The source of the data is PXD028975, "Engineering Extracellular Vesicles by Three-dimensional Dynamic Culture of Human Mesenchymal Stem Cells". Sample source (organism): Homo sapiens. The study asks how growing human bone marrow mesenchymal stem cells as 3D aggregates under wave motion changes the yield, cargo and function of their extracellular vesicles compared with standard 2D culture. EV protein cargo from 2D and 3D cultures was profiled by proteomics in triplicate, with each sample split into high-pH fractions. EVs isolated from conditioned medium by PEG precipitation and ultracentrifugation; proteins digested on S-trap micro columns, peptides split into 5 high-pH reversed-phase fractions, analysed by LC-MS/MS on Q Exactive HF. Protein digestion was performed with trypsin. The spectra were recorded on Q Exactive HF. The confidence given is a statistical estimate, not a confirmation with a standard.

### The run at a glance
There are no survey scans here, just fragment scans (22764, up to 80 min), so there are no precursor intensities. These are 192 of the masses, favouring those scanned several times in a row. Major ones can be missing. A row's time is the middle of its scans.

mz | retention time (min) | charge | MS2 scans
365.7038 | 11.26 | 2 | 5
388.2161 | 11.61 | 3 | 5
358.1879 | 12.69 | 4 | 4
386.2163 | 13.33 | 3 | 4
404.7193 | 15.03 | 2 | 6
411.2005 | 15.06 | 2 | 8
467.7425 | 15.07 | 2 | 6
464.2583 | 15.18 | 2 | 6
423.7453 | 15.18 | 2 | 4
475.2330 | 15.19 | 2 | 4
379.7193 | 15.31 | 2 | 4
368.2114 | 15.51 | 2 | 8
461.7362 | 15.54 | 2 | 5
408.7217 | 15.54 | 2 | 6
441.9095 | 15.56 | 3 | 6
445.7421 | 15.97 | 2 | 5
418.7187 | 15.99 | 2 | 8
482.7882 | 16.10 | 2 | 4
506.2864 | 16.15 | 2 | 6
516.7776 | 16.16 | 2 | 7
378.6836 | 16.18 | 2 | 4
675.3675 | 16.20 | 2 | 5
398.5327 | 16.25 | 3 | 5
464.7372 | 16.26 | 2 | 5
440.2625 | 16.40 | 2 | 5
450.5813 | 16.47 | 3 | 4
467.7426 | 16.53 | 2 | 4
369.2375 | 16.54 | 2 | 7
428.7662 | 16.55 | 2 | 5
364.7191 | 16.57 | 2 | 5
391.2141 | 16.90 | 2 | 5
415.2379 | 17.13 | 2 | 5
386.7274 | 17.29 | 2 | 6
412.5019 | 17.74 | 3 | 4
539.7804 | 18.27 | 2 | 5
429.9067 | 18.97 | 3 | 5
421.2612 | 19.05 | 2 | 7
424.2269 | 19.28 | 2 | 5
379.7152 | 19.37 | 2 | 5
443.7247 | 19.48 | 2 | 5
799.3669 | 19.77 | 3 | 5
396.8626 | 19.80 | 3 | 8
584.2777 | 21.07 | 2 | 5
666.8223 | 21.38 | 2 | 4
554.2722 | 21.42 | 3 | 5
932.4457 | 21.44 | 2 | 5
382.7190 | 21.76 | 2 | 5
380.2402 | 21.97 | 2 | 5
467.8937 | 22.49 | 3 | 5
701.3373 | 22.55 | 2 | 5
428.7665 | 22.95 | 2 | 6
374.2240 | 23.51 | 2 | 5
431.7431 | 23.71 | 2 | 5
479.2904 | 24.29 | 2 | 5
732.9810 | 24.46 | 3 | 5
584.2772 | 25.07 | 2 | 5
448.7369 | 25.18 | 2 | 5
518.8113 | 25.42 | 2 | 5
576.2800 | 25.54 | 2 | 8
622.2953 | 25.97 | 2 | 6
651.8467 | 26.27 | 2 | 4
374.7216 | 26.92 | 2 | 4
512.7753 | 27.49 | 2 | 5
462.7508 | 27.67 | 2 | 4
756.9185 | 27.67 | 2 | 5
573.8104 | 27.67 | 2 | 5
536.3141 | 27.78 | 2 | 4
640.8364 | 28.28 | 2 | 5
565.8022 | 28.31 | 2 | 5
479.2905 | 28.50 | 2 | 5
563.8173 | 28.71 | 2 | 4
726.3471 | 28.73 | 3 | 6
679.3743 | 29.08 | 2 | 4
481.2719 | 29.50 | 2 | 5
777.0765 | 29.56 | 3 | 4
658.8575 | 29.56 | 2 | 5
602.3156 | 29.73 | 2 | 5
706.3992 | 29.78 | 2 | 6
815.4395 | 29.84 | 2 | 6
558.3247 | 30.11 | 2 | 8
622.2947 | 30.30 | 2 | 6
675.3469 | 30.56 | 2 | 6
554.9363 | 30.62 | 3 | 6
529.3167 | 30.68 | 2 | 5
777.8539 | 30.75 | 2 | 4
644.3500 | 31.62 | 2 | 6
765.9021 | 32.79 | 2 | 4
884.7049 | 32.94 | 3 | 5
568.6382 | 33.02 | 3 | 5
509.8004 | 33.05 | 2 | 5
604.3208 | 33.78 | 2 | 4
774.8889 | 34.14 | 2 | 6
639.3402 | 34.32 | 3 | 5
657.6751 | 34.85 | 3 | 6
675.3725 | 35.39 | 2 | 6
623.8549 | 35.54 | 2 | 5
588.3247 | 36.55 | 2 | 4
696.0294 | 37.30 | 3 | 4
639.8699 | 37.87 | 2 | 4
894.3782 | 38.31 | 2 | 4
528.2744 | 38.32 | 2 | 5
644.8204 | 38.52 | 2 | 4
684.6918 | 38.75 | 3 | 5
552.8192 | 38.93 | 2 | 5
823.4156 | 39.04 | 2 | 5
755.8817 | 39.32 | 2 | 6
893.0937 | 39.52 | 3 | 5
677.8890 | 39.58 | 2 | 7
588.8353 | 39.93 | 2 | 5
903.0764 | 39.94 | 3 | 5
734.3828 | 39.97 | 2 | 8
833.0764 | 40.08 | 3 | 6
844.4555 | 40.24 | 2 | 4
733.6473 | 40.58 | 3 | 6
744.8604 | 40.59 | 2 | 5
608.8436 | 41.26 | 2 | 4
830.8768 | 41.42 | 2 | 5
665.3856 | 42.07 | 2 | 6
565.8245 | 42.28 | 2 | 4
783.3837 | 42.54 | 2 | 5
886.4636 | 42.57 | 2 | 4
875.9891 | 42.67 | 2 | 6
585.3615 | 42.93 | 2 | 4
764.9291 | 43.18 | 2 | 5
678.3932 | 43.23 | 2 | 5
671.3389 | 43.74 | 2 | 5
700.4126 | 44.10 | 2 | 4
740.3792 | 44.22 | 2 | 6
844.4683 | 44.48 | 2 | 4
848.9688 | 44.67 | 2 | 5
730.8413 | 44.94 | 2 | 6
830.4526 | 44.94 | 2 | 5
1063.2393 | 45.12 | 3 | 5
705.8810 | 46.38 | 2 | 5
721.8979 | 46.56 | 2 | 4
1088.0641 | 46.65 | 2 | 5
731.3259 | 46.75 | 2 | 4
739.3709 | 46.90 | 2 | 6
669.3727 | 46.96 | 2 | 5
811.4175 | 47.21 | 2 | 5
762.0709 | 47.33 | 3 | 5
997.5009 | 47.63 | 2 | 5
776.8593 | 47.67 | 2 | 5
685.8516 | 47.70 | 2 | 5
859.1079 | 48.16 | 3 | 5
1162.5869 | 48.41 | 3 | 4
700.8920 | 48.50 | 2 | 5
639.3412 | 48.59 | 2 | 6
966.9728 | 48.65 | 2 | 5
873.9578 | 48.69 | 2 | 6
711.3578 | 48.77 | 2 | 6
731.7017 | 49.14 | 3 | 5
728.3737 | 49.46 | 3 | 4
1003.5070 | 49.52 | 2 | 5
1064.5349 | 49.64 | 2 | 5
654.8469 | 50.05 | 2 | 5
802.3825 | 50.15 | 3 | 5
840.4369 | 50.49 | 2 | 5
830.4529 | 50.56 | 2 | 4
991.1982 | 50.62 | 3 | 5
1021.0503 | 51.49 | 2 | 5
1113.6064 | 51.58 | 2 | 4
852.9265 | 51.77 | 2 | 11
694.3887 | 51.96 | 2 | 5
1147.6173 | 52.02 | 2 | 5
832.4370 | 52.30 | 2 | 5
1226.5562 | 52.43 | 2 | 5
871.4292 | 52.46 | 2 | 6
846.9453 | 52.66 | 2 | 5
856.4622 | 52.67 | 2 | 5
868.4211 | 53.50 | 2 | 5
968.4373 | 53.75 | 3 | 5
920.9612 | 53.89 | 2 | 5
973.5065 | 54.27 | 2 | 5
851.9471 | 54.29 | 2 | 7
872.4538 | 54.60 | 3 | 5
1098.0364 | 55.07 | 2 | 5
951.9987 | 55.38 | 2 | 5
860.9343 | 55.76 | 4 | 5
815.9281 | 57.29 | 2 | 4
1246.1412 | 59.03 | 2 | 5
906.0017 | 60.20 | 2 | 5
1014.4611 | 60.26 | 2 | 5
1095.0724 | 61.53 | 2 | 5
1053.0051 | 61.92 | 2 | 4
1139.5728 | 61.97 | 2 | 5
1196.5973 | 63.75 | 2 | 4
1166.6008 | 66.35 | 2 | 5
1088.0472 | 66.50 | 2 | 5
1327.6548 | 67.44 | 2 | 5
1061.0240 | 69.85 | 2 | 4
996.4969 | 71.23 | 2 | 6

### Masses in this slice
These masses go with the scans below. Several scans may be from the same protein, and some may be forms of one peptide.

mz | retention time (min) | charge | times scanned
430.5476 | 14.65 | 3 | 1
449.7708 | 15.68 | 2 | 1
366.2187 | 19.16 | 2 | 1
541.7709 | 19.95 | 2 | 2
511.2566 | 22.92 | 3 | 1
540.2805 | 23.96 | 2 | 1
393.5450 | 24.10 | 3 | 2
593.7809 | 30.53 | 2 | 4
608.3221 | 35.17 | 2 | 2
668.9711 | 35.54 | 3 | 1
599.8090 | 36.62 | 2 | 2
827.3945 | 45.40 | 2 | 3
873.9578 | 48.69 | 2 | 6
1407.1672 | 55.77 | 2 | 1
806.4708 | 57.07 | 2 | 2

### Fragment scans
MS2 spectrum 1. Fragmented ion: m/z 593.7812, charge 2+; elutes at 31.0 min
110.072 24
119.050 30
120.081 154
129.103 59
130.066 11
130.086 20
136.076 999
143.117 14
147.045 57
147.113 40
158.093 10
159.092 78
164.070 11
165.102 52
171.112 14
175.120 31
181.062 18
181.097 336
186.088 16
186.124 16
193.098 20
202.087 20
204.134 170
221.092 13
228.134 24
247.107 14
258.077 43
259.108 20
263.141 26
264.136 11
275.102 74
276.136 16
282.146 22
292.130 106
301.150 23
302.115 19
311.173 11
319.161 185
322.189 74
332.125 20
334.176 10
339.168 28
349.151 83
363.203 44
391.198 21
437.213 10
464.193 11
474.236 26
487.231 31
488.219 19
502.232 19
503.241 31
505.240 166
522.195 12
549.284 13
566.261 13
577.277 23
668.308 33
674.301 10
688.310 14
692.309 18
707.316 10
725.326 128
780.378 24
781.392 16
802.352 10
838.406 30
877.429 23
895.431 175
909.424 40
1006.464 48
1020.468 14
Assignments: 147.113 [y1]; 838.406 [y7]; 895.431 [y8]; 292.130 [b2]; 349.151 [b3]; 909.424 [b8]; 129.103 [y1-H2O]; 130.086 [y1-NH3]; 877.429 [y8-H2O]; 1006.464 [y9-NH3]; 503.241 [y9-H2O++]; 275.102 [b2-NH3]; 332.125 [b3-NH3]; 264.136 [a2]; 143.117 [internal GL-CO]; 158.093 [internal QG-CO]; 171.112 [internal GL]; 186.088 [internal QG]; 228.134 [internal LN]; 120.081 [F immonium]; 136.076 [Y immonium]
Match: YQGEFGLNMK - fairly high, 90%
From: Ankyrin repeat and MYND domain-containing protein 1 (ANKMY1, Q9P2S6)

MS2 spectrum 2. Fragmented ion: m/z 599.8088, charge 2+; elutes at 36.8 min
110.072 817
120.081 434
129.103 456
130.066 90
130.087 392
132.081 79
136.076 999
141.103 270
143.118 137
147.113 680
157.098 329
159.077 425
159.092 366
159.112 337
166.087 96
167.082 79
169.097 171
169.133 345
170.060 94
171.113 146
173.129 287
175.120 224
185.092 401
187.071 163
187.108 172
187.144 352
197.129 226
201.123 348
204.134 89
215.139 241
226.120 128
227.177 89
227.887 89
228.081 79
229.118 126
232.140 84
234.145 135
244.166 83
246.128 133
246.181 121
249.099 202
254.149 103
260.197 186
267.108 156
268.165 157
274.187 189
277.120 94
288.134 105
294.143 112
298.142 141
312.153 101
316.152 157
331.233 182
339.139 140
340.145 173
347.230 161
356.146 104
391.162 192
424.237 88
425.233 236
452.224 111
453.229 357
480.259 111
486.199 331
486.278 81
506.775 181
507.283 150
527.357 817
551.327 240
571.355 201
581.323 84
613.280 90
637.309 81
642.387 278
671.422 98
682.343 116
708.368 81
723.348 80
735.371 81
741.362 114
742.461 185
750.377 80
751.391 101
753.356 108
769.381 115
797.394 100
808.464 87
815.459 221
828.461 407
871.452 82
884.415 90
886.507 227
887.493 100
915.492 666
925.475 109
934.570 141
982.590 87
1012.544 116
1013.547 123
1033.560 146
Assignments: 147.113 [y1]; 260.197 [y2]; 331.233 [y3]; 527.357 [y5]; 642.387 [y6]; 828.461 [y7]; 915.492 [y8]; 1012.544 [y9]; 506.775 [y9++]; 187.071 [b2]; 129.103 [y1-H2O]; 130.087 [y1-NH3]; 159.077 [a2]; 268.165 [internal PVA]; 312.153 [internal DPV]; 486.199 [internal PSWD]; 159.092 [W immonium]; 1013.547 [y9 isotope]
Match: DAPSWDPVALK - high, 99%
From: Laminin subunit alpha-4 (LAMA4, Q16363)

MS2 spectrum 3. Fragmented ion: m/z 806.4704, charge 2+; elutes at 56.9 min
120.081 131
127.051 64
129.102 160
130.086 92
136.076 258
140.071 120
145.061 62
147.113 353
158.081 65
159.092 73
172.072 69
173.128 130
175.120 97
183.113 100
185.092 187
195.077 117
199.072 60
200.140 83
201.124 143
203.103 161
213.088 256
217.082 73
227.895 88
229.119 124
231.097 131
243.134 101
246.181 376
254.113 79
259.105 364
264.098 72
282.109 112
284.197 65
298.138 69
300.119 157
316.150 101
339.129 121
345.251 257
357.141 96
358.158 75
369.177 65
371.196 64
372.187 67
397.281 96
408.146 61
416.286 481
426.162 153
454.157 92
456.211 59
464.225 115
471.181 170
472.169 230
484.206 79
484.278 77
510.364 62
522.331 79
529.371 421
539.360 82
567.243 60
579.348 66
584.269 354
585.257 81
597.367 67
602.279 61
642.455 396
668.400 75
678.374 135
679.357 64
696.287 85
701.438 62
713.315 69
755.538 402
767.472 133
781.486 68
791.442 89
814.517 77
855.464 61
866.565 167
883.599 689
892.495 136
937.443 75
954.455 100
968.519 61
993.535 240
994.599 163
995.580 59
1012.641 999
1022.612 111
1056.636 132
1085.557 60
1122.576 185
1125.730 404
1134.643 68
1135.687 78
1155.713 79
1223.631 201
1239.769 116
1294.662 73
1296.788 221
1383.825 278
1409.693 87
Assignments: 175.120 [y1]; 701.438 [y6]; 814.517 [y7]; 1056.636 [y9]; 1155.713 [y10]; 1383.825 [y12]; 229.119 [b2]; 358.158 [b3]; 201.124 [a2]
Match: EVEVVEIIQATIIR - fairly high, 85%
From: Major vault protein (MVP, Q14764)
Looks chimeric with: ETSGNLEQLLLAVVK [z=2] - 147.113 [y1]; 231.097 [b2]; 246.181 [y2]; 345.251 [y3]; 416.286 [y4]; 529.371 [y5]; 602.279 [b6]; 642.455 [y6]; 755.538 [y7]; 883.599 [y8]; 1012.641 [y9]; 1085.557 [b10]; 1125.730 [y10]; 1239.769 [y11]; 1296.788 [y12]

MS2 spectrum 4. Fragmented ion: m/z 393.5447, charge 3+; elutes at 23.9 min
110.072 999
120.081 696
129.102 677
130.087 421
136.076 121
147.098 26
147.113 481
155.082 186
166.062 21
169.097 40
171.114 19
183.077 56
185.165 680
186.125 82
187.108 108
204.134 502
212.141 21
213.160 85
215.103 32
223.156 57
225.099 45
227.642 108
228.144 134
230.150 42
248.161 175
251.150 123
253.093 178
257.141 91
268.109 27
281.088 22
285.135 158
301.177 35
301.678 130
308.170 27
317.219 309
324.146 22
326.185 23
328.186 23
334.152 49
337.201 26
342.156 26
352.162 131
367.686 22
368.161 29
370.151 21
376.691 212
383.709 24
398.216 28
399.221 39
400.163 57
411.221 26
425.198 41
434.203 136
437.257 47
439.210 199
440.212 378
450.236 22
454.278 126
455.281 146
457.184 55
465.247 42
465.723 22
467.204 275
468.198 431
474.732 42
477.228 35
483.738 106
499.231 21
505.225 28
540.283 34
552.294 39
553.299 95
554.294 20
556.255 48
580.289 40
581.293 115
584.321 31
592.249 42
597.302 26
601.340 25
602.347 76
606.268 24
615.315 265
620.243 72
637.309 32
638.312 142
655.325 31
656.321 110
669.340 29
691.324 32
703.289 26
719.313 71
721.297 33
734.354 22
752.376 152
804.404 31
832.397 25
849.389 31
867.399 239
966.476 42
Assignments: 147.113 [y1]; 248.161 [y2]; 411.221 [y3]; 615.315 [y5]; 752.376 [y6]; 376.691 [y6++]; 867.399 [y7]; 434.203 [y7++]; 966.476 [y8]; 483.738 [y8++]; 540.283 [y9++]; 213.160 [b2]; 129.102 [y1-H2O]; 130.087 [y1-NH3]; 230.150 [y2-H2O]; 450.236 [y4-H2O]; 597.302 [y5-H2O]; 734.354 [y6-H2O]; 367.686 [y6-H2O++]; 849.389 [y7-H2O]; 425.198 [y7-H2O++]; 474.732 [y8-H2O++]; 185.165 [a2]; 187.108 [internal VD-CO]; 215.103 [internal VD]; 225.099 [internal DH-CO]; 253.093 [internal DH]; 257.141 [internal HF-CO]; 285.135 [internal HF]; 328.186 [internal LVD]; 342.156 [internal HFG]; 352.162 [internal VDH]; 368.161 [internal FGY]; 400.163 [internal DHF]; 457.184 [internal DHFG]; 465.247 [internal LVDH]; 499.231 [internal VDHF]; 110.072 [H immonium]; 120.081 [F immonium]; 136.076 [Y immonium]
Match: VLVDHFGYTK - high, 99%
From: Apolipoprotein B-100 (APOB, P04114)

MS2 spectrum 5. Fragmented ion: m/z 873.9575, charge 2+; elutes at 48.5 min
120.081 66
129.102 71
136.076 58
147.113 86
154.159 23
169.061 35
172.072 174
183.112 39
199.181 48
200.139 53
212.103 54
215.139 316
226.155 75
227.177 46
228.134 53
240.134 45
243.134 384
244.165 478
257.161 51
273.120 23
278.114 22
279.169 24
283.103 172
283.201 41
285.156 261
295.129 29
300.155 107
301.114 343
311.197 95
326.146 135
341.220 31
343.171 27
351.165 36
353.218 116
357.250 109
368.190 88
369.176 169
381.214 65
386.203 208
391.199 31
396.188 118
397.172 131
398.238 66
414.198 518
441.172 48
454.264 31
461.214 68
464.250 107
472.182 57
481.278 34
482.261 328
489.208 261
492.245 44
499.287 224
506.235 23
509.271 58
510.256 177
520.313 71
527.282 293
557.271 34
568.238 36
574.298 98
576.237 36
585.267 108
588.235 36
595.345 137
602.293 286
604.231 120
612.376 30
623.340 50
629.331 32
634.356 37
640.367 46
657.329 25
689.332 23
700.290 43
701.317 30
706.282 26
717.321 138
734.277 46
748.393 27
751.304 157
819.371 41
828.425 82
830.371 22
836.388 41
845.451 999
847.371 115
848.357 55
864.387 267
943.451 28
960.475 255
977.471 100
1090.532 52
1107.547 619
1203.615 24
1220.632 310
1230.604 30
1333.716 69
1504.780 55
Assignments: 147.113 [y1]; 244.165 [y2]; 357.250 [y3]; 520.313 [y4]; 634.356 [y5]; 748.393 [y6]; 845.451 [y7]; 960.475 [y8]; 1107.547 [y9]; 1220.632 [y10]; 1333.716 [y11]; 1504.780 [y13]; 243.134 [b2]; 300.155 [b3]; 414.198 [b4]; 527.282 [b5]; 640.367 [b6]; 129.102 [y1-H2O]; 226.155 [y2-H2O]; 828.425 [y7-NH3]; 943.451 [y8-NH3]; 1203.615 [y10-NH3]; 396.188 [b4-H2O]; 397.172 [b4-NH3]; 509.271 [b5-H2O]; 510.256 [b5-NH3]; 623.340 [b6-NH3]; 215.139 [a2]; 386.203 [a4]; 499.287 [a5]; 612.376 [a6]; 172.072 [internal GN]; 199.181 [internal LI-CO]; 200.139 [internal NL-CO]; 212.103 [internal PN]; 227.177 [internal LI]; 228.134 [internal NL]; 278.114 [internal NY]; 283.103 [internal EGN-H2O]; 285.156 [internal GNL]; 301.114 [internal EGN]; 326.146 [internal PNN]; 341.220 [internal NLI]; 391.199 [internal NYL]; 398.238 [internal GNLI]; 441.172 [internal DPNN]; 489.208 [internal PNNY]; 602.293 [internal PNNYL]; 120.081 [F immonium]; 136.076 [Y immonium]
Match: IEGNLIFDPNNYLPK - high, 99%
From: Apolipoprotein B-100 (APOB, P04114)

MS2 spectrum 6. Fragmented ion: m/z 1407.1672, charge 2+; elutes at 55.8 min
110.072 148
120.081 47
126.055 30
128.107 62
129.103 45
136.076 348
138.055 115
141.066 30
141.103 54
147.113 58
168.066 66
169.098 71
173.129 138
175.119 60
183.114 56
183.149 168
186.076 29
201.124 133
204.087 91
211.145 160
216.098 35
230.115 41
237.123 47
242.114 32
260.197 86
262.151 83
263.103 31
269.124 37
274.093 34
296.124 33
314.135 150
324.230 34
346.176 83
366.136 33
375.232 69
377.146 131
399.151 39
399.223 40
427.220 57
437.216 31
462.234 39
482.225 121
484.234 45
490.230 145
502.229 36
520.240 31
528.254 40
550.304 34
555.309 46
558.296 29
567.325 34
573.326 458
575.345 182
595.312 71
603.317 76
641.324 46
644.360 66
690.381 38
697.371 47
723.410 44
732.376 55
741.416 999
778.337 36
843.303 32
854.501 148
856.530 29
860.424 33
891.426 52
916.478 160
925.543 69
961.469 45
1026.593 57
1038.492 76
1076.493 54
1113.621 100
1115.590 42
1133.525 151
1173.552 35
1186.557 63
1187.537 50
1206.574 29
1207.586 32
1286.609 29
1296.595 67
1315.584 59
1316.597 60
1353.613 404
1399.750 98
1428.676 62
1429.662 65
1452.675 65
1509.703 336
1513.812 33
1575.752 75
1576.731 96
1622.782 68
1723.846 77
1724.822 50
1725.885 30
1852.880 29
Assignments: 175.119 [y1]; 262.151 [y2]; 375.232 [y3]; 575.345 [y5]; 690.381 [y6]; 916.478 [y8]; 1076.493 [y9]; 1133.525 [y10]; 1296.595 [y11]; 1353.613 [y12]; 1452.675 [y13]; 1509.703 [y14]; 1622.782 [y15]; 1723.846 [y16]; 1852.880 [y17]; 263.103 [b2]; 377.146 [b3]; 490.230 [b4]; 603.317 [b5]; 860.424 [b7]; 961.469 [b8]; 1173.552 [b10-H2O]; 1286.609 [b11-H2O]; 462.234 [a4]; 120.081 [F immonium]; 136.076 [Y immonium]
Match: DFNLLEQTETLGVGYGC[Carbamidomethyl]PEDSLISR - high, 99%
From: Laminin subunit alpha-4 (LAMA4, Q16363)

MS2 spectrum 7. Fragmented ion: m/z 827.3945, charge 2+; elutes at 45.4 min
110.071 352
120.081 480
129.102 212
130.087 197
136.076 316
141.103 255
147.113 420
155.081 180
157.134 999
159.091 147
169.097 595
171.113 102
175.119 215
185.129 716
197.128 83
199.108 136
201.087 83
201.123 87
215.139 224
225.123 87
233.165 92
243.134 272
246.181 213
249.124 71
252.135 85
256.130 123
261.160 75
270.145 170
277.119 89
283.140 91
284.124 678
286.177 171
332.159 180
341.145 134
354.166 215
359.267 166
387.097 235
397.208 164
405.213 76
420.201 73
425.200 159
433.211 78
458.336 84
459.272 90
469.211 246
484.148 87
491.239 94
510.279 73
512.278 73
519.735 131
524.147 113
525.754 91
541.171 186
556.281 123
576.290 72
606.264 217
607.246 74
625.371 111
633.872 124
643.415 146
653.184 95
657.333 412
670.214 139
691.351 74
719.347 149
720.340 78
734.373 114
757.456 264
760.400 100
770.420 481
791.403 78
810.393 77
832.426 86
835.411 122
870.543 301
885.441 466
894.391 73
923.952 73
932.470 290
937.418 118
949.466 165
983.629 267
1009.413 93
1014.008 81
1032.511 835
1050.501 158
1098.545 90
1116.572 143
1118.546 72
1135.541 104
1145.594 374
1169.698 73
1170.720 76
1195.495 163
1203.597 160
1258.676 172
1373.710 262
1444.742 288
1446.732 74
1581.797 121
Assignments: 147.113 [y1]; 576.290 [y5]; 734.373 [y7]; 835.411 [y8]; 949.466 [y9]; 1135.541 [y10]; 243.134 [b2]; 129.102 [y1-H2O]; 130.087 [y1-NH3]; 225.123 [b2-H2O]; 215.139 [a2]; 120.081 [F immonium]; 159.091 [W immonium]
Match: IEFEWNTGTNVDTK - fairly high, 90%
From: Apolipoprotein B-100 (APOB, P04114)

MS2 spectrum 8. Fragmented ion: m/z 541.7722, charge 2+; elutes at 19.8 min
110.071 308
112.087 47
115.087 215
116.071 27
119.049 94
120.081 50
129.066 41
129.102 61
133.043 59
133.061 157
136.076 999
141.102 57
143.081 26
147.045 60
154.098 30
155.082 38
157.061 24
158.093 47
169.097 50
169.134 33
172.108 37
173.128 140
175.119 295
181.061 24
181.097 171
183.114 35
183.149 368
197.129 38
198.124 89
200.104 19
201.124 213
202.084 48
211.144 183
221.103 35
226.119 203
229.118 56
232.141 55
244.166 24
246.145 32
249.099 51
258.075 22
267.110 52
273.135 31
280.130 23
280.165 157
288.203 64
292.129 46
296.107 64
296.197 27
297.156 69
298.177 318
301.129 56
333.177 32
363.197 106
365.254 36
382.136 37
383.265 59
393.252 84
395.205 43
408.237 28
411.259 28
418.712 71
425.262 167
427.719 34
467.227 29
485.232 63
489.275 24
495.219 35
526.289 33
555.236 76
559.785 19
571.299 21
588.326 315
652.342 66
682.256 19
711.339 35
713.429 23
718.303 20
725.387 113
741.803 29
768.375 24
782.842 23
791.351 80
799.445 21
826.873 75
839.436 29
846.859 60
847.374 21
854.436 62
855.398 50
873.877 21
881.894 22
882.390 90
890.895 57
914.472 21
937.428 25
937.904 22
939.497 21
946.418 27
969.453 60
Assignments: 175.119 [y1]; 288.203 [y2]; 425.262 [y3]; 588.326 [y4]; 725.387 [y5]; 363.197 [y5++]; 854.436 [y6]; 427.719 [y6++]; 969.453 [y7]; 485.232 [y7++]; 229.118 [b2]; 495.219 [b4]; 158.093 [y1-NH3]; 408.237 [y3-NH3]; 571.299 [y4-NH3]; 418.712 [y6-H2O++]; 201.124 [a2]; 467.227 [a4]; 382.136 [internal DEH]; 110.071 [H immonium]; 112.087 [R-NH3 immonium]; 136.076 [Y immonium]
Match: LDEHYHIR - high, 99%
From: Apolipoprotein B-100 (APOB, P04114)

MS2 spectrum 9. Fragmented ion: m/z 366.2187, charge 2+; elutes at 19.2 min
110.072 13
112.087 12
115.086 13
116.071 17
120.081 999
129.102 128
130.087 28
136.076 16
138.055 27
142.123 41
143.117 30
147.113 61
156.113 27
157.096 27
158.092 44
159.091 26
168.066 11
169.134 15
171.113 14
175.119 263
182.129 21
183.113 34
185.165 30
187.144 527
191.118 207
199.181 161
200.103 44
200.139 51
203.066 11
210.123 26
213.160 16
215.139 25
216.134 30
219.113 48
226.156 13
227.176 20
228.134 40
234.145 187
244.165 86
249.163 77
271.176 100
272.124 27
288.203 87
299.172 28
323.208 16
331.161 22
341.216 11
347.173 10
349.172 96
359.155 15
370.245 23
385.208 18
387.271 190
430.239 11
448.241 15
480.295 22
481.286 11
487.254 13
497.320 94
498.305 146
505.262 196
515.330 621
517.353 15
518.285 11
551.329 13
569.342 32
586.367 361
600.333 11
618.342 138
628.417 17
Assignments: 147.113 [y1]; 234.145 [y2]; 349.172 [y3]; 448.241 [y4]; 505.262 [y5]; 618.342 [y6]; 227.176 [b2]; 129.102 [y1-H2O]; 130.087 [y1-NH3]; 216.134 [y2-H2O]; 331.161 [y3-H2O]; 487.254 [y5-H2O]; 600.333 [y6-H2O]; 199.181 [a2]
Match: ILGVDSK - high, 99%
From: Apolipoprotein B-100 (APOB, P04114)

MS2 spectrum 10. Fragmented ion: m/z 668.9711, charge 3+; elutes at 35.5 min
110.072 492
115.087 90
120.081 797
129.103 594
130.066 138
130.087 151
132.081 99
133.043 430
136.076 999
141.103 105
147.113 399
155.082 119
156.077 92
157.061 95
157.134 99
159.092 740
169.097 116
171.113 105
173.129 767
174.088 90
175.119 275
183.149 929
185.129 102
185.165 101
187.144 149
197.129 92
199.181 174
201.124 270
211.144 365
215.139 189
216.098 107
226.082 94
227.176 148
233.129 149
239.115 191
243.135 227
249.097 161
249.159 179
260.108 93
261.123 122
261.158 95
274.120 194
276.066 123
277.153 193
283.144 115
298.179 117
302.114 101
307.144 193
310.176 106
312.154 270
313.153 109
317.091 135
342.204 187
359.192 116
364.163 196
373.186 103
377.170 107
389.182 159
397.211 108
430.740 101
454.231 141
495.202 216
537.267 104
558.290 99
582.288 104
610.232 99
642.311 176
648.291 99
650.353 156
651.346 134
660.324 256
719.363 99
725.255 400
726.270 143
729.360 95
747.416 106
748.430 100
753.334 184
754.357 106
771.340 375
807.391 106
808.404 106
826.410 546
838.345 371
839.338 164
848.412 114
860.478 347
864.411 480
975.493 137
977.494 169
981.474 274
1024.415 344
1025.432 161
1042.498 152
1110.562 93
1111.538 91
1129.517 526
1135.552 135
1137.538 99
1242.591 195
Assignments: 147.113 [y1]; 307.144 [y2]; 364.163 [y3]; 495.202 [y4]; 610.232 [y5]; 725.255 [y6]; 838.345 [y7]; 1024.415 [y8]; 239.115 [b2]; 771.340 [b8]; 981.474 [b10]; 129.103 [y1-H2O]; 130.087 [y1-NH3]; 753.334 [b8-H2O]; 377.170 [b8-H2O++]; 216.098 [internal GTG]; 313.153 [internal GPGT]; 110.072 [H immonium]; 133.043 [C(cam) immonium]; 136.076 [Y immonium]; 159.092 [W immonium]
Match: THYGPGTGPIWLDDMGC[Carbamidomethyl]K - high, 99%
From: Soluble scavenger receptor cysteine-rich domain-containing protein SSC5D (SSC5D, A1L4H1)

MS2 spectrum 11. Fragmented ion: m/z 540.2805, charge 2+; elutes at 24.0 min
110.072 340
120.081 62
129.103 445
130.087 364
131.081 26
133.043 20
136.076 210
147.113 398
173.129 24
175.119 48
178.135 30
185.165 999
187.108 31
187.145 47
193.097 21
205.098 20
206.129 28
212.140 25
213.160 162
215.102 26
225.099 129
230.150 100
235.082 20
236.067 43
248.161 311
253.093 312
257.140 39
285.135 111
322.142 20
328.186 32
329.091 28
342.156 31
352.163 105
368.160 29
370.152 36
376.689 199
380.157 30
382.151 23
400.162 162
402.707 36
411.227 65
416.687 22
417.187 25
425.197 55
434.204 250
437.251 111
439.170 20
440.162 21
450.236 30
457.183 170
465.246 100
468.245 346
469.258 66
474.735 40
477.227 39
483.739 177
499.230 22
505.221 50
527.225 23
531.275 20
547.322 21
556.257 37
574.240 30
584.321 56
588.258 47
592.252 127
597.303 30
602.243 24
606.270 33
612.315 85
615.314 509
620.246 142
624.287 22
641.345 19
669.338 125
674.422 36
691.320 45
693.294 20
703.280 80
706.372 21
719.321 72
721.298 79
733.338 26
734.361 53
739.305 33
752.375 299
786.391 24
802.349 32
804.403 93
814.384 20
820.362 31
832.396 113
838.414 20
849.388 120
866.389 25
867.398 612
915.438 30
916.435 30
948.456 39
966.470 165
Relative to scan 4, this peptide measures about 99.07 Da lighter. Recurring here: scan 4's y3, y5, y6, y6++, y7, y7++, y8 and y8++.
Assignments: 147.113 [y1]; 248.161 [y2]; 411.227 [y3]; 468.245 [y4]; 615.314 [y5]; 752.375 [y6]; 376.689 [y6++]; 867.398 [y7]; 434.204 [y7++]; 966.470 [y8]; 483.739 [y8++]; 213.160 [b2]; 328.186 [b3]; 465.246 [b4]; 612.315 [b5]; 669.338 [b6]; 832.396 [b7]; 129.103 [y1-H2O]; 130.087 [y1-NH3]; 230.150 [y2-H2O]; 450.236 [y4-H2O]; 597.303 [y5-H2O]; 734.361 [y6-H2O]; 849.388 [y7-H2O]; 425.197 [y7-H2O++]; 948.456 [y8-H2O]; 474.735 [y8-H2O++]; 814.384 [b7-H2O]; 915.438 [b8-H2O]; 185.165 [a2]; 437.251 [a4]; 584.321 [a5]; 641.345 [a6]; 804.403 [a7]; 531.275 [precursor-H2O++]; 187.108 [internal VD-CO]; 205.098 [internal FG]; 215.102 [internal VD]; 225.099 [internal DH-CO]; 253.093 [internal DH]; 257.140 [internal HF-CO]; 285.135 [internal HF]; 322.142 [internal GYT]; 342.156 [internal HFG]; 352.163 [internal VDH]; 368.160 [internal FGY]; 400.162 [internal DHF]; 457.183 [internal DHFG]; 499.230 [internal VDHF]; 505.221 [internal HFGY]; 110.072 [H immonium]; 120.081 [F immonium]; 136.076 [Y immonium]; 916.435 [b8-H2O isotope]
Match: LVDHFGYTK - high, 99%
From: Apolipoprotein B-100 (APOB, P04114)

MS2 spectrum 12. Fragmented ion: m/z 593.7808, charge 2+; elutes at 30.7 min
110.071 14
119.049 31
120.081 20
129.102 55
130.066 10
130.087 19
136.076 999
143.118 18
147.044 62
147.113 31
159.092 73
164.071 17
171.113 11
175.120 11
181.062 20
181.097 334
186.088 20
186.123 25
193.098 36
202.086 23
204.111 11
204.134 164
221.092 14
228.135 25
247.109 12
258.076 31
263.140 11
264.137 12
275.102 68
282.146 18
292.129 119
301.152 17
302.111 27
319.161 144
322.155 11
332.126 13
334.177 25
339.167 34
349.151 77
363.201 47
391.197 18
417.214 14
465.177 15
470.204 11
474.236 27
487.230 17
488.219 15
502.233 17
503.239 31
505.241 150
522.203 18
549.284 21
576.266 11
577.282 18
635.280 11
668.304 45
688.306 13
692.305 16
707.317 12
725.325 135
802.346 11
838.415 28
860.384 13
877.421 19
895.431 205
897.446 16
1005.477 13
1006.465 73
The same precursor as scan 1 and at about the same time. Recurring here: scan 1's b2, b3, y1, y7 and y8.
Assignments: 147.113 [y1]; 838.415 [y7]; 895.431 [y8]; 292.129 [b2]; 349.151 [b3]; 129.102 [y1-H2O]; 130.087 [y1-NH3]; 877.421 [y8-H2O]; 1005.477 [y9-H2O]; 1006.465 [y9-NH3]; 275.102 [b2-NH3]; 332.126 [b3-NH3]; 264.137 [a2]; 143.118 [internal GL-CO]; 171.113 [internal GL]; 186.088 [internal QG]; 228.135 [internal LN]; 120.081 [F immonium]; 136.076 [Y immonium]
Match: YQGEFGLNMK - fairly high, 90%
From: Ankyrin repeat and MYND domain-containing protein 1 (ANKMY1, Q9P2S6)

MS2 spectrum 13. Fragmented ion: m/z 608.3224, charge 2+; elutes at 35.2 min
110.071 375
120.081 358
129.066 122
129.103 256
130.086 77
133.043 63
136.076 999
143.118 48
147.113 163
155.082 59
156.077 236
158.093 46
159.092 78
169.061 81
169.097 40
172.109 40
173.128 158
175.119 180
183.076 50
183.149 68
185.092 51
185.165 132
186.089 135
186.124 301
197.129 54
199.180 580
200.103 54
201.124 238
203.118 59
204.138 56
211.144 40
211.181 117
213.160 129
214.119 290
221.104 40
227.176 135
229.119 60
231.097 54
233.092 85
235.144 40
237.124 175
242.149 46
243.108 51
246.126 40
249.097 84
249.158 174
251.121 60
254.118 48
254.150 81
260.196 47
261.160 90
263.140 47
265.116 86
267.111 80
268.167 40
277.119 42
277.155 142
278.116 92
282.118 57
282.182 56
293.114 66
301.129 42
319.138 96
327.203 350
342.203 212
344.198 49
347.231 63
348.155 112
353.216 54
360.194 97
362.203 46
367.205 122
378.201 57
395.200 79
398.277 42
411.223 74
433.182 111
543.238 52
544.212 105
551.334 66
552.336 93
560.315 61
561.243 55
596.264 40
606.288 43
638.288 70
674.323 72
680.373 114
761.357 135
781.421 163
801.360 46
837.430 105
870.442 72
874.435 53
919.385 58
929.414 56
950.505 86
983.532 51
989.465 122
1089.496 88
Assignments: 156.077 [y1]; 319.138 [y2]; 433.182 [y3]; 561.243 [y4]; 674.323 [y5]; 761.357 [y6]; 874.435 [y7]; 989.465 [y8]; 227.176 [b2]; 342.203 [b3]; 301.129 [y2-H2O]; 544.212 [y4-NH3]; 199.180 [a2]; 110.071 [H immonium]; 136.076 [Y immonium]
Match: LIDLSIQNYH - high, 99%
From: Apolipoprotein B-100 (APOB, P04114)

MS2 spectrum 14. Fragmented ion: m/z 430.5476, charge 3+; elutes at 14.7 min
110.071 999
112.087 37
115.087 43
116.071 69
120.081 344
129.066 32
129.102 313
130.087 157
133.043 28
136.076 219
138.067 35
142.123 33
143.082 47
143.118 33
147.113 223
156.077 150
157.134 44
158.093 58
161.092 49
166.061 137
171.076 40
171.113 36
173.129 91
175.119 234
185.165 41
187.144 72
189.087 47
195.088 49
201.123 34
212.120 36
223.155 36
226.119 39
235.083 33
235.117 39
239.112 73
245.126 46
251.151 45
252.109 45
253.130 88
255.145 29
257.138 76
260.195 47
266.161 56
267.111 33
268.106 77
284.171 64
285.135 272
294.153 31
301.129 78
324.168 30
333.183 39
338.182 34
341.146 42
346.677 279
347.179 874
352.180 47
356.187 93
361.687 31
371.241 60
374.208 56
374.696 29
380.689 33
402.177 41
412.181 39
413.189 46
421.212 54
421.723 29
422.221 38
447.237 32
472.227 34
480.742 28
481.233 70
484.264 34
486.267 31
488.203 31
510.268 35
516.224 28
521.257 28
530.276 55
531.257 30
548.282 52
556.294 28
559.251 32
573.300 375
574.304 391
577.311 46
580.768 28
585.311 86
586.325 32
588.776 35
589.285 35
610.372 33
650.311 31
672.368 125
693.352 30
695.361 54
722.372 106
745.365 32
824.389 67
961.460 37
Assignments: 147.113 [y1]; 284.171 [y2]; 447.237 [y3]; 548.282 [y4]; 695.361 [y5]; 824.389 [y6]; 961.460 [y7]; 481.233 [y7++]; 588.776 [y9++]; 129.102 [y1-H2O]; 130.087 [y1-NH3]; 266.161 [y2-H2O]; 530.276 [y4-H2O]; 531.257 [y4-NH3]; 472.227 [y7-H2O++]; 187.144 [a2]; 402.177 [internal TYH]; 110.071 [H immonium]; 120.081 [F immonium]; 136.076 [Y immonium]
Match: LTNHEFTYHK - high, 99%
From: Ras GTPase-activating protein 3 (RASA3, Q14644)

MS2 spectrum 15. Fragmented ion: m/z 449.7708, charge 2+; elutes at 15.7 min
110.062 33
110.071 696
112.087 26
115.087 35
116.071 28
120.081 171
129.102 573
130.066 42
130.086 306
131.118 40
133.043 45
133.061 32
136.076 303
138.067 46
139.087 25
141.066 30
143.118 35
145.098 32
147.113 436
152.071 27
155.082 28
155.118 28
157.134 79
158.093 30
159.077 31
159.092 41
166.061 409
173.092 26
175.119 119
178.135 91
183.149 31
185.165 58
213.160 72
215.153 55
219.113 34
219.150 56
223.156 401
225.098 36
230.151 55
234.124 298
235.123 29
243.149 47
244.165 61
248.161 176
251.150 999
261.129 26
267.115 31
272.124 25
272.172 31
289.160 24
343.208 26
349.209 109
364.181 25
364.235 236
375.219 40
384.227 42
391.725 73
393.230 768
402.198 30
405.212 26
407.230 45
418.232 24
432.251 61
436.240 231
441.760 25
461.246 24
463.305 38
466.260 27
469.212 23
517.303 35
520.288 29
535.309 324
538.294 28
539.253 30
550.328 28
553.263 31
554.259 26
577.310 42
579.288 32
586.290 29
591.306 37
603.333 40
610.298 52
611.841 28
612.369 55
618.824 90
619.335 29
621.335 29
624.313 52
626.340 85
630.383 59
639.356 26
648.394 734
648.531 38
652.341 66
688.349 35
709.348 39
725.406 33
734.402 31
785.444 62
Assignments: 147.113 [y1]; 248.161 [y2]; 349.209 [y3]; 436.240 [y4]; 535.309 [y5]; 648.394 [y6]; 393.230 [y7++]; 251.150 [b2]; 364.235 [b3]; 463.305 [b4]; 129.102 [y1-H2O]; 130.086 [y1-NH3]; 230.151 [y2-H2O]; 418.232 [y4-H2O]; 517.303 [y5-H2O]; 630.383 [y6-H2O]; 384.227 [y7-H2O++]; 223.156 [a2]; 185.165 [internal LV-CO]; 213.160 [internal LV]; 110.071 [H immonium]
Match: LHLVSTTK - high, 99%
From: Apolipoprotein B-100 (APOB, P04114)

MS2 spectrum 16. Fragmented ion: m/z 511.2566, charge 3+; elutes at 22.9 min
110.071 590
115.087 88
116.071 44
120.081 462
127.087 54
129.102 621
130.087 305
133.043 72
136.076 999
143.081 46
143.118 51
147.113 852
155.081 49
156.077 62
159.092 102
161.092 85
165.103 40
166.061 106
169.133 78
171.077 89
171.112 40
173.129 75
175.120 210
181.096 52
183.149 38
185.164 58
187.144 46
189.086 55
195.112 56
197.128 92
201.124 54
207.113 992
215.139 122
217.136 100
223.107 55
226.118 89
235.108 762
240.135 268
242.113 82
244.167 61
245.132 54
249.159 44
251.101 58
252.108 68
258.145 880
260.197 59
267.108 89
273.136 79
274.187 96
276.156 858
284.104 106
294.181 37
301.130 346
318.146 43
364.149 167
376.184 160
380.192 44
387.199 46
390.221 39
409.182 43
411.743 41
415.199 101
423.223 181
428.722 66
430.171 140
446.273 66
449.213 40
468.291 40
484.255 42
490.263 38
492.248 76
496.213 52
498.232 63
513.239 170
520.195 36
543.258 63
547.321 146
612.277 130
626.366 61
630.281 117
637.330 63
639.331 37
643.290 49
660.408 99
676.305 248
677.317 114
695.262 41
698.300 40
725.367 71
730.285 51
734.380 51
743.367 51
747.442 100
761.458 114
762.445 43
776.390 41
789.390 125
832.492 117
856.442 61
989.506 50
Assignments: 147.113 [y1]; 376.184 [y3]; 513.239 [y4]; 676.305 [y5]; 789.390 [y6]; 989.506 [y8]; 301.130 [b2]; 430.171 [b3]; 543.258 [b4]; 630.281 [b5]; 743.367 [b6]; 129.102 [y1-H2O]; 130.087 [y1-NH3]; 496.213 [y4-NH3]; 612.277 [b5-H2O]; 725.367 [b6-H2O]; 273.136 [a2]; 380.192 [internal HEI]; 110.071 [H immonium]; 136.076 [Y immonium]
Match: YHEISIIYHNDK - high, 99%
From: Laminin subunit alpha-4 (LAMA4, Q16363)

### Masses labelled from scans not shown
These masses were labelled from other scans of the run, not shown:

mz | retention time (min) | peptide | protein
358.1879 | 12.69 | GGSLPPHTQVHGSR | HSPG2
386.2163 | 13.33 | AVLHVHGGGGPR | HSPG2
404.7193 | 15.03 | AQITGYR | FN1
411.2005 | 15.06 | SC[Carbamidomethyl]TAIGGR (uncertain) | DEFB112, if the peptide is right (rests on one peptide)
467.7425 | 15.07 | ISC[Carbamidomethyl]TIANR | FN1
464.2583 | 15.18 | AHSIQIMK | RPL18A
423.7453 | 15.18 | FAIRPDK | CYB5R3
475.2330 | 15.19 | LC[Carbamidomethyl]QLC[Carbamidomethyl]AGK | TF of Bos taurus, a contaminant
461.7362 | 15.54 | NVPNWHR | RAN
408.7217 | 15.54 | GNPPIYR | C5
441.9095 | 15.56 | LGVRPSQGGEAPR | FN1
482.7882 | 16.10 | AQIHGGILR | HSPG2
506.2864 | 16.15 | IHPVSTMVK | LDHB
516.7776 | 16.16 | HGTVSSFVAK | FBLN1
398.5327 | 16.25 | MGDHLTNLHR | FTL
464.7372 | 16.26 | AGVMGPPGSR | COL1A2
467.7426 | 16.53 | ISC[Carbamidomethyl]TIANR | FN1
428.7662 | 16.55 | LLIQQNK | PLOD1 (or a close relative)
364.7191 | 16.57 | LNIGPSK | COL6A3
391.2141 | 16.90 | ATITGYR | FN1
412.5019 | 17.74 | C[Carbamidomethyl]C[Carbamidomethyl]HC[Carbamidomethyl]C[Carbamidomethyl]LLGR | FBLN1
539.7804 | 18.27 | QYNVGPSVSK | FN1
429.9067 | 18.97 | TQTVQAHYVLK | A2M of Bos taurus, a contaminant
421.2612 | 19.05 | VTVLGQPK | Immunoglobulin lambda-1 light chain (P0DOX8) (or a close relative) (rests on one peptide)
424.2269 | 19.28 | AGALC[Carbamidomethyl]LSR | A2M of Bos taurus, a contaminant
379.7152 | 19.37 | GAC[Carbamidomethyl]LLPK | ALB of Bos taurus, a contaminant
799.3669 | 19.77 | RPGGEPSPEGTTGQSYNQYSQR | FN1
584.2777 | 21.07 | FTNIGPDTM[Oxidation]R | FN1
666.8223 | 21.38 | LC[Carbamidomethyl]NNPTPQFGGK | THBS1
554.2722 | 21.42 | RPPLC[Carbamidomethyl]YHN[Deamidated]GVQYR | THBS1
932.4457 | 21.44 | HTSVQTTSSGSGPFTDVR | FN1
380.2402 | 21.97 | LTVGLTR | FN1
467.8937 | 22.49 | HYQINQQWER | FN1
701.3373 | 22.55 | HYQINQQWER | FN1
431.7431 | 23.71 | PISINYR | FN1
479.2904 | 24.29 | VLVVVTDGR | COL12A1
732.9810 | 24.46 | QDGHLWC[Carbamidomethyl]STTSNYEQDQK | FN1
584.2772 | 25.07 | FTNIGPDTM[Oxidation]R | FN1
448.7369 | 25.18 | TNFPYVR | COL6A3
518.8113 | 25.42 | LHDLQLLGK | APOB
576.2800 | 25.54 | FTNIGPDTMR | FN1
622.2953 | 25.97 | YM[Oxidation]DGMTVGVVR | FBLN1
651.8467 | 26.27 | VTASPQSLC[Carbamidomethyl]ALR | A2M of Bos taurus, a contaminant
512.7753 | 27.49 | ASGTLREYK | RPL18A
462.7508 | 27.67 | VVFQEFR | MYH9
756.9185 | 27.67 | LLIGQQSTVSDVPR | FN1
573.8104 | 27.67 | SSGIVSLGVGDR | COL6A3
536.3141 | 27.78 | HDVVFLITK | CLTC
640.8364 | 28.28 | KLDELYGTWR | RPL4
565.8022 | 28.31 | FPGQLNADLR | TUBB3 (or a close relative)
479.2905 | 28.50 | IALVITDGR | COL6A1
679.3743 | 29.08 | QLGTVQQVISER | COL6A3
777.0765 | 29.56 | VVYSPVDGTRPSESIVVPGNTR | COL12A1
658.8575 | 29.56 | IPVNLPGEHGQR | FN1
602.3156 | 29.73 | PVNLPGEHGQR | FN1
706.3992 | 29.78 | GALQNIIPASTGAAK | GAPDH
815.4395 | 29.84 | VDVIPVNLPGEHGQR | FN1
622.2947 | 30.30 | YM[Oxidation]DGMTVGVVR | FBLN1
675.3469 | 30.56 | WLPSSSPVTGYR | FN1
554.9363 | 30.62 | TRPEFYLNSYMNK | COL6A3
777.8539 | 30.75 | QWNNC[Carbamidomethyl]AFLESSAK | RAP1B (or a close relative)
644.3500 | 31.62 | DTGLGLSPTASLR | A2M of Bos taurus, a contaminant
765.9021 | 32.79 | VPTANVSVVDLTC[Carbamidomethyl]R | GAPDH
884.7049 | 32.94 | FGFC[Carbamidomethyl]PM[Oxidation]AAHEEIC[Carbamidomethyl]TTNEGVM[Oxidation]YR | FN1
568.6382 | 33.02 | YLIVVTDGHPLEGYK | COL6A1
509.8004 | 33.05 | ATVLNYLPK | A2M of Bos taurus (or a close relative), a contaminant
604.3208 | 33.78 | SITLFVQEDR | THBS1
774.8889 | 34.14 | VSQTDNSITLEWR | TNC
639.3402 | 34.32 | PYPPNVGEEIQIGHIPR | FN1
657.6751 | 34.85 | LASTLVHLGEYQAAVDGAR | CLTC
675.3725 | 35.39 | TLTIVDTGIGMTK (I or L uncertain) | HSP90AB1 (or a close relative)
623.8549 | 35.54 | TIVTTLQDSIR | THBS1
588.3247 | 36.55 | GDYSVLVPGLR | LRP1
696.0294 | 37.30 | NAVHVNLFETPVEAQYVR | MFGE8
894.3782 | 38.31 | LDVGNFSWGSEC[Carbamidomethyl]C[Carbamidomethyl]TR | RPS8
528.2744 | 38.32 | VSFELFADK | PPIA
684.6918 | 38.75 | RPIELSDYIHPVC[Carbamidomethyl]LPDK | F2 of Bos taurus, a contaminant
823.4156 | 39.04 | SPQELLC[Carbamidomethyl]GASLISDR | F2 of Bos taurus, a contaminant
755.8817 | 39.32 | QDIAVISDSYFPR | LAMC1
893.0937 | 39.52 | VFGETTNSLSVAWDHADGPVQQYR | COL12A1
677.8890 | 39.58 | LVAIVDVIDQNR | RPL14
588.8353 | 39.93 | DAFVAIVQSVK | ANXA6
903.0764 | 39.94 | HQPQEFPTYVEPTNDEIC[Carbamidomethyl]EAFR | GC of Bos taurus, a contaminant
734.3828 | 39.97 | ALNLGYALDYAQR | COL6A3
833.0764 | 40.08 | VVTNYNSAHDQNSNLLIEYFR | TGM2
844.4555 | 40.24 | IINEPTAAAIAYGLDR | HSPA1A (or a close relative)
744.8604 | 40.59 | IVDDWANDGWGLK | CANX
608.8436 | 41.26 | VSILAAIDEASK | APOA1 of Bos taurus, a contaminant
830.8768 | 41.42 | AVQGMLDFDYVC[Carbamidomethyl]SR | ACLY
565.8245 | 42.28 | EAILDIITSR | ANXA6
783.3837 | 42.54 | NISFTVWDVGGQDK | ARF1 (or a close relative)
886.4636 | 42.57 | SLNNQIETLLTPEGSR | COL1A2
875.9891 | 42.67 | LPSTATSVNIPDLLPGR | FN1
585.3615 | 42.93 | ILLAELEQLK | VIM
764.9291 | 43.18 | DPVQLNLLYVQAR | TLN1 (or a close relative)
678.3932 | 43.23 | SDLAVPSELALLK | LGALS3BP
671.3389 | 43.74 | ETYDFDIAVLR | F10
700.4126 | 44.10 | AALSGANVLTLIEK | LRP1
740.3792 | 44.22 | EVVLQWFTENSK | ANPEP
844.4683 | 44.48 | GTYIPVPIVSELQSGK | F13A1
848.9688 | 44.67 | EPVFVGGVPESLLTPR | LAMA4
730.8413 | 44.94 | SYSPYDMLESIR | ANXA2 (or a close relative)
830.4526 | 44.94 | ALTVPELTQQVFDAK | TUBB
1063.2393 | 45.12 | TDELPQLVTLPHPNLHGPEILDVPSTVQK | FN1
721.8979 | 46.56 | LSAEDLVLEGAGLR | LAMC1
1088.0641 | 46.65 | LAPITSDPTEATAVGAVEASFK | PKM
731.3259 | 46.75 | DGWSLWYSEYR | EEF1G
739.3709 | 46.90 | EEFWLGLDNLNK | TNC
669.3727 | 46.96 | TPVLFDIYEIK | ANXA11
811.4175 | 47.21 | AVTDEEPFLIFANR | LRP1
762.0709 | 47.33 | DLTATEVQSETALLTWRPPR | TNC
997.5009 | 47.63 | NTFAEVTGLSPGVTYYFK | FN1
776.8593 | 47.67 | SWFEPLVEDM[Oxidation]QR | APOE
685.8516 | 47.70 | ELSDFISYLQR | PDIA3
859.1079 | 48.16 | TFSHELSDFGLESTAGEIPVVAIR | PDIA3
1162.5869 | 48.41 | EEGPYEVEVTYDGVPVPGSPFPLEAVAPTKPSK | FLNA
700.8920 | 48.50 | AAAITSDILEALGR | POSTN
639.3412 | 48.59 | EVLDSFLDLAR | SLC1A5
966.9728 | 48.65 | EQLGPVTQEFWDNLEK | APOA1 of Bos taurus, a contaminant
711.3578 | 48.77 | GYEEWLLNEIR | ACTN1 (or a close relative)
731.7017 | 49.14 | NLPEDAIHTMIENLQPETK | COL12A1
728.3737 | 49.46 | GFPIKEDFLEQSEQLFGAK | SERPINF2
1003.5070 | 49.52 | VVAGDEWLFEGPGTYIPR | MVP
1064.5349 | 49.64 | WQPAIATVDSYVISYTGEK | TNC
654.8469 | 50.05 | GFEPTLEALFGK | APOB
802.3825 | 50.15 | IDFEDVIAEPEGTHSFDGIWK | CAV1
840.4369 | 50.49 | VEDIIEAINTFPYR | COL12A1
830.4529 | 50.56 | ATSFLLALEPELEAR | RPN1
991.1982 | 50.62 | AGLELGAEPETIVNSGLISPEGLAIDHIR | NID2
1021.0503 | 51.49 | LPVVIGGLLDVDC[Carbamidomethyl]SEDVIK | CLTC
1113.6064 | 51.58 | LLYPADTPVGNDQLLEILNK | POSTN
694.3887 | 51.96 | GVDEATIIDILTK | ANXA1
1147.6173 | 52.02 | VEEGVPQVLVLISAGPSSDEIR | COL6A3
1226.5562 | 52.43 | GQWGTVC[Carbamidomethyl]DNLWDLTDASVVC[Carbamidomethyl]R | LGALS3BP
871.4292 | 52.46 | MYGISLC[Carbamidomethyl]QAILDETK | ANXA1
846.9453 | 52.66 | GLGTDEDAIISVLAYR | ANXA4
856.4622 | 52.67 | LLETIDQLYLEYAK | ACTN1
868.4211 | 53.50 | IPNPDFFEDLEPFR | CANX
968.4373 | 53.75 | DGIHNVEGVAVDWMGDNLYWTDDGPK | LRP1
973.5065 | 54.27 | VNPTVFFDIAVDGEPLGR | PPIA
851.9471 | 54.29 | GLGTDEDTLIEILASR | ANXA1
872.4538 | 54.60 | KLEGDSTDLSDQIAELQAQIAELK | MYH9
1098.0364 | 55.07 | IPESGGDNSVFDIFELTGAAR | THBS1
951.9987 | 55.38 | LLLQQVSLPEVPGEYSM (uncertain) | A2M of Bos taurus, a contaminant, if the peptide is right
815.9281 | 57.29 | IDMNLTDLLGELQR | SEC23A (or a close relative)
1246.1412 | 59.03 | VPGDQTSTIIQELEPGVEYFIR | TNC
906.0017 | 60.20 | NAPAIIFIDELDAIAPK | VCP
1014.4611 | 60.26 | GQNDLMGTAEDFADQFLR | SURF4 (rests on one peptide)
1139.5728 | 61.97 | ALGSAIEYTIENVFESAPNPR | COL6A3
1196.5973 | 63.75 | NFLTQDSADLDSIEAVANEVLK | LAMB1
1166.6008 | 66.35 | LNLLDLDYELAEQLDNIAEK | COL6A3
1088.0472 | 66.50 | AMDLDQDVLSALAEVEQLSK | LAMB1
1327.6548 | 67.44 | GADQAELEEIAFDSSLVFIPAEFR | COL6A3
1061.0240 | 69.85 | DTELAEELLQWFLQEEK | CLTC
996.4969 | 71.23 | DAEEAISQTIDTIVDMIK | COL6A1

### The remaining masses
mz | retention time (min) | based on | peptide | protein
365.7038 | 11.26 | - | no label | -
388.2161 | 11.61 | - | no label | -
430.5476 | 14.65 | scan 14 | LTNHEFTYHK | RASA3
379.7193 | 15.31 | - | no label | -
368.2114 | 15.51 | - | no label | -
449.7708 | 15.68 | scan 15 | LHLVSTTK | APOB
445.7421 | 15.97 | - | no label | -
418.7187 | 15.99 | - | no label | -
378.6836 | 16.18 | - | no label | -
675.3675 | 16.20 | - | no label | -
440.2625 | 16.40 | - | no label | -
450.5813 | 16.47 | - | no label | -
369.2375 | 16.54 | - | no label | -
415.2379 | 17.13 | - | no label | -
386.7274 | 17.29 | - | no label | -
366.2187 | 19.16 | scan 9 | ILGVDSK | APOB
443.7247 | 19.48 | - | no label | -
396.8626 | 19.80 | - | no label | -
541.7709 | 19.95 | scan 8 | LDEHYHIR | APOB
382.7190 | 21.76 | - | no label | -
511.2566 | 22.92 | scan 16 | YHEISIIYHNDK | LAMA4
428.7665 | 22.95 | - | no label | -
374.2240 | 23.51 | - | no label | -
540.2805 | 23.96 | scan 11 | LVDHFGYTK | APOB
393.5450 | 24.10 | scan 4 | VLVDHFGYTK | APOB
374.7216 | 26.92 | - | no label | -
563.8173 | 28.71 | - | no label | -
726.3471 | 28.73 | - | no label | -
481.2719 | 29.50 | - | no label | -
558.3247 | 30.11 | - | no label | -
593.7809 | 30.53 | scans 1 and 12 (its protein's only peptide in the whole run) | YQGEFGLNMK | ANKMY1 (rests on one peptide)
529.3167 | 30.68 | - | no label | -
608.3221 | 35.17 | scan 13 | LIDLSIQNYH | APOB
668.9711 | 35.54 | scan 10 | THYGPGTGPIWLDDMGC[Carbamidomethyl]K | SSC5D
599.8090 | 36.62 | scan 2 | DAPSWDPVALK | LAMA4
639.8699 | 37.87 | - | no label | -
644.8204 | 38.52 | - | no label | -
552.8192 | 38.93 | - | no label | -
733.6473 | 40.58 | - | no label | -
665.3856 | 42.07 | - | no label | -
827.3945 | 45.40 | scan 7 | IEFEWNTGTNVDTK | APOB
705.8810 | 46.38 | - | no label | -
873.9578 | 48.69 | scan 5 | IEGNLIFDPNNYLPK | APOB
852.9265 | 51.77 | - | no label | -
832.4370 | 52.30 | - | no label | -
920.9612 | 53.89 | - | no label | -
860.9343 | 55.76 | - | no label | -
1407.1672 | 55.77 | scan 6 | DFNLLEQTETLGVGYGC[Carbamidomethyl]PEDSLISR | LAMA4
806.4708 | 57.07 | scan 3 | EVEVVEIIQATIIR | MVP
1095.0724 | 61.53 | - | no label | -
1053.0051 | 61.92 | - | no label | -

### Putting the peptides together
- Scans 2, 6 and 16: 3 peptides of Laminin subunit alpha-4 (LAMA4, Q16363). These scans cover residues 1136-1147, 1211-1235 and 1435-1445 of its 1823 residues.
- Scans 4, 5, 7, 8, 9, 11, 13 and 15: 8 peptides of Apolipoprotein B-100 (APOB, P04114). These scans cover residues 655-669, 733-742, 942-949, 1174-1187, 1718-1724, 2212-2219 and 4520-4529 of its 4563 residues.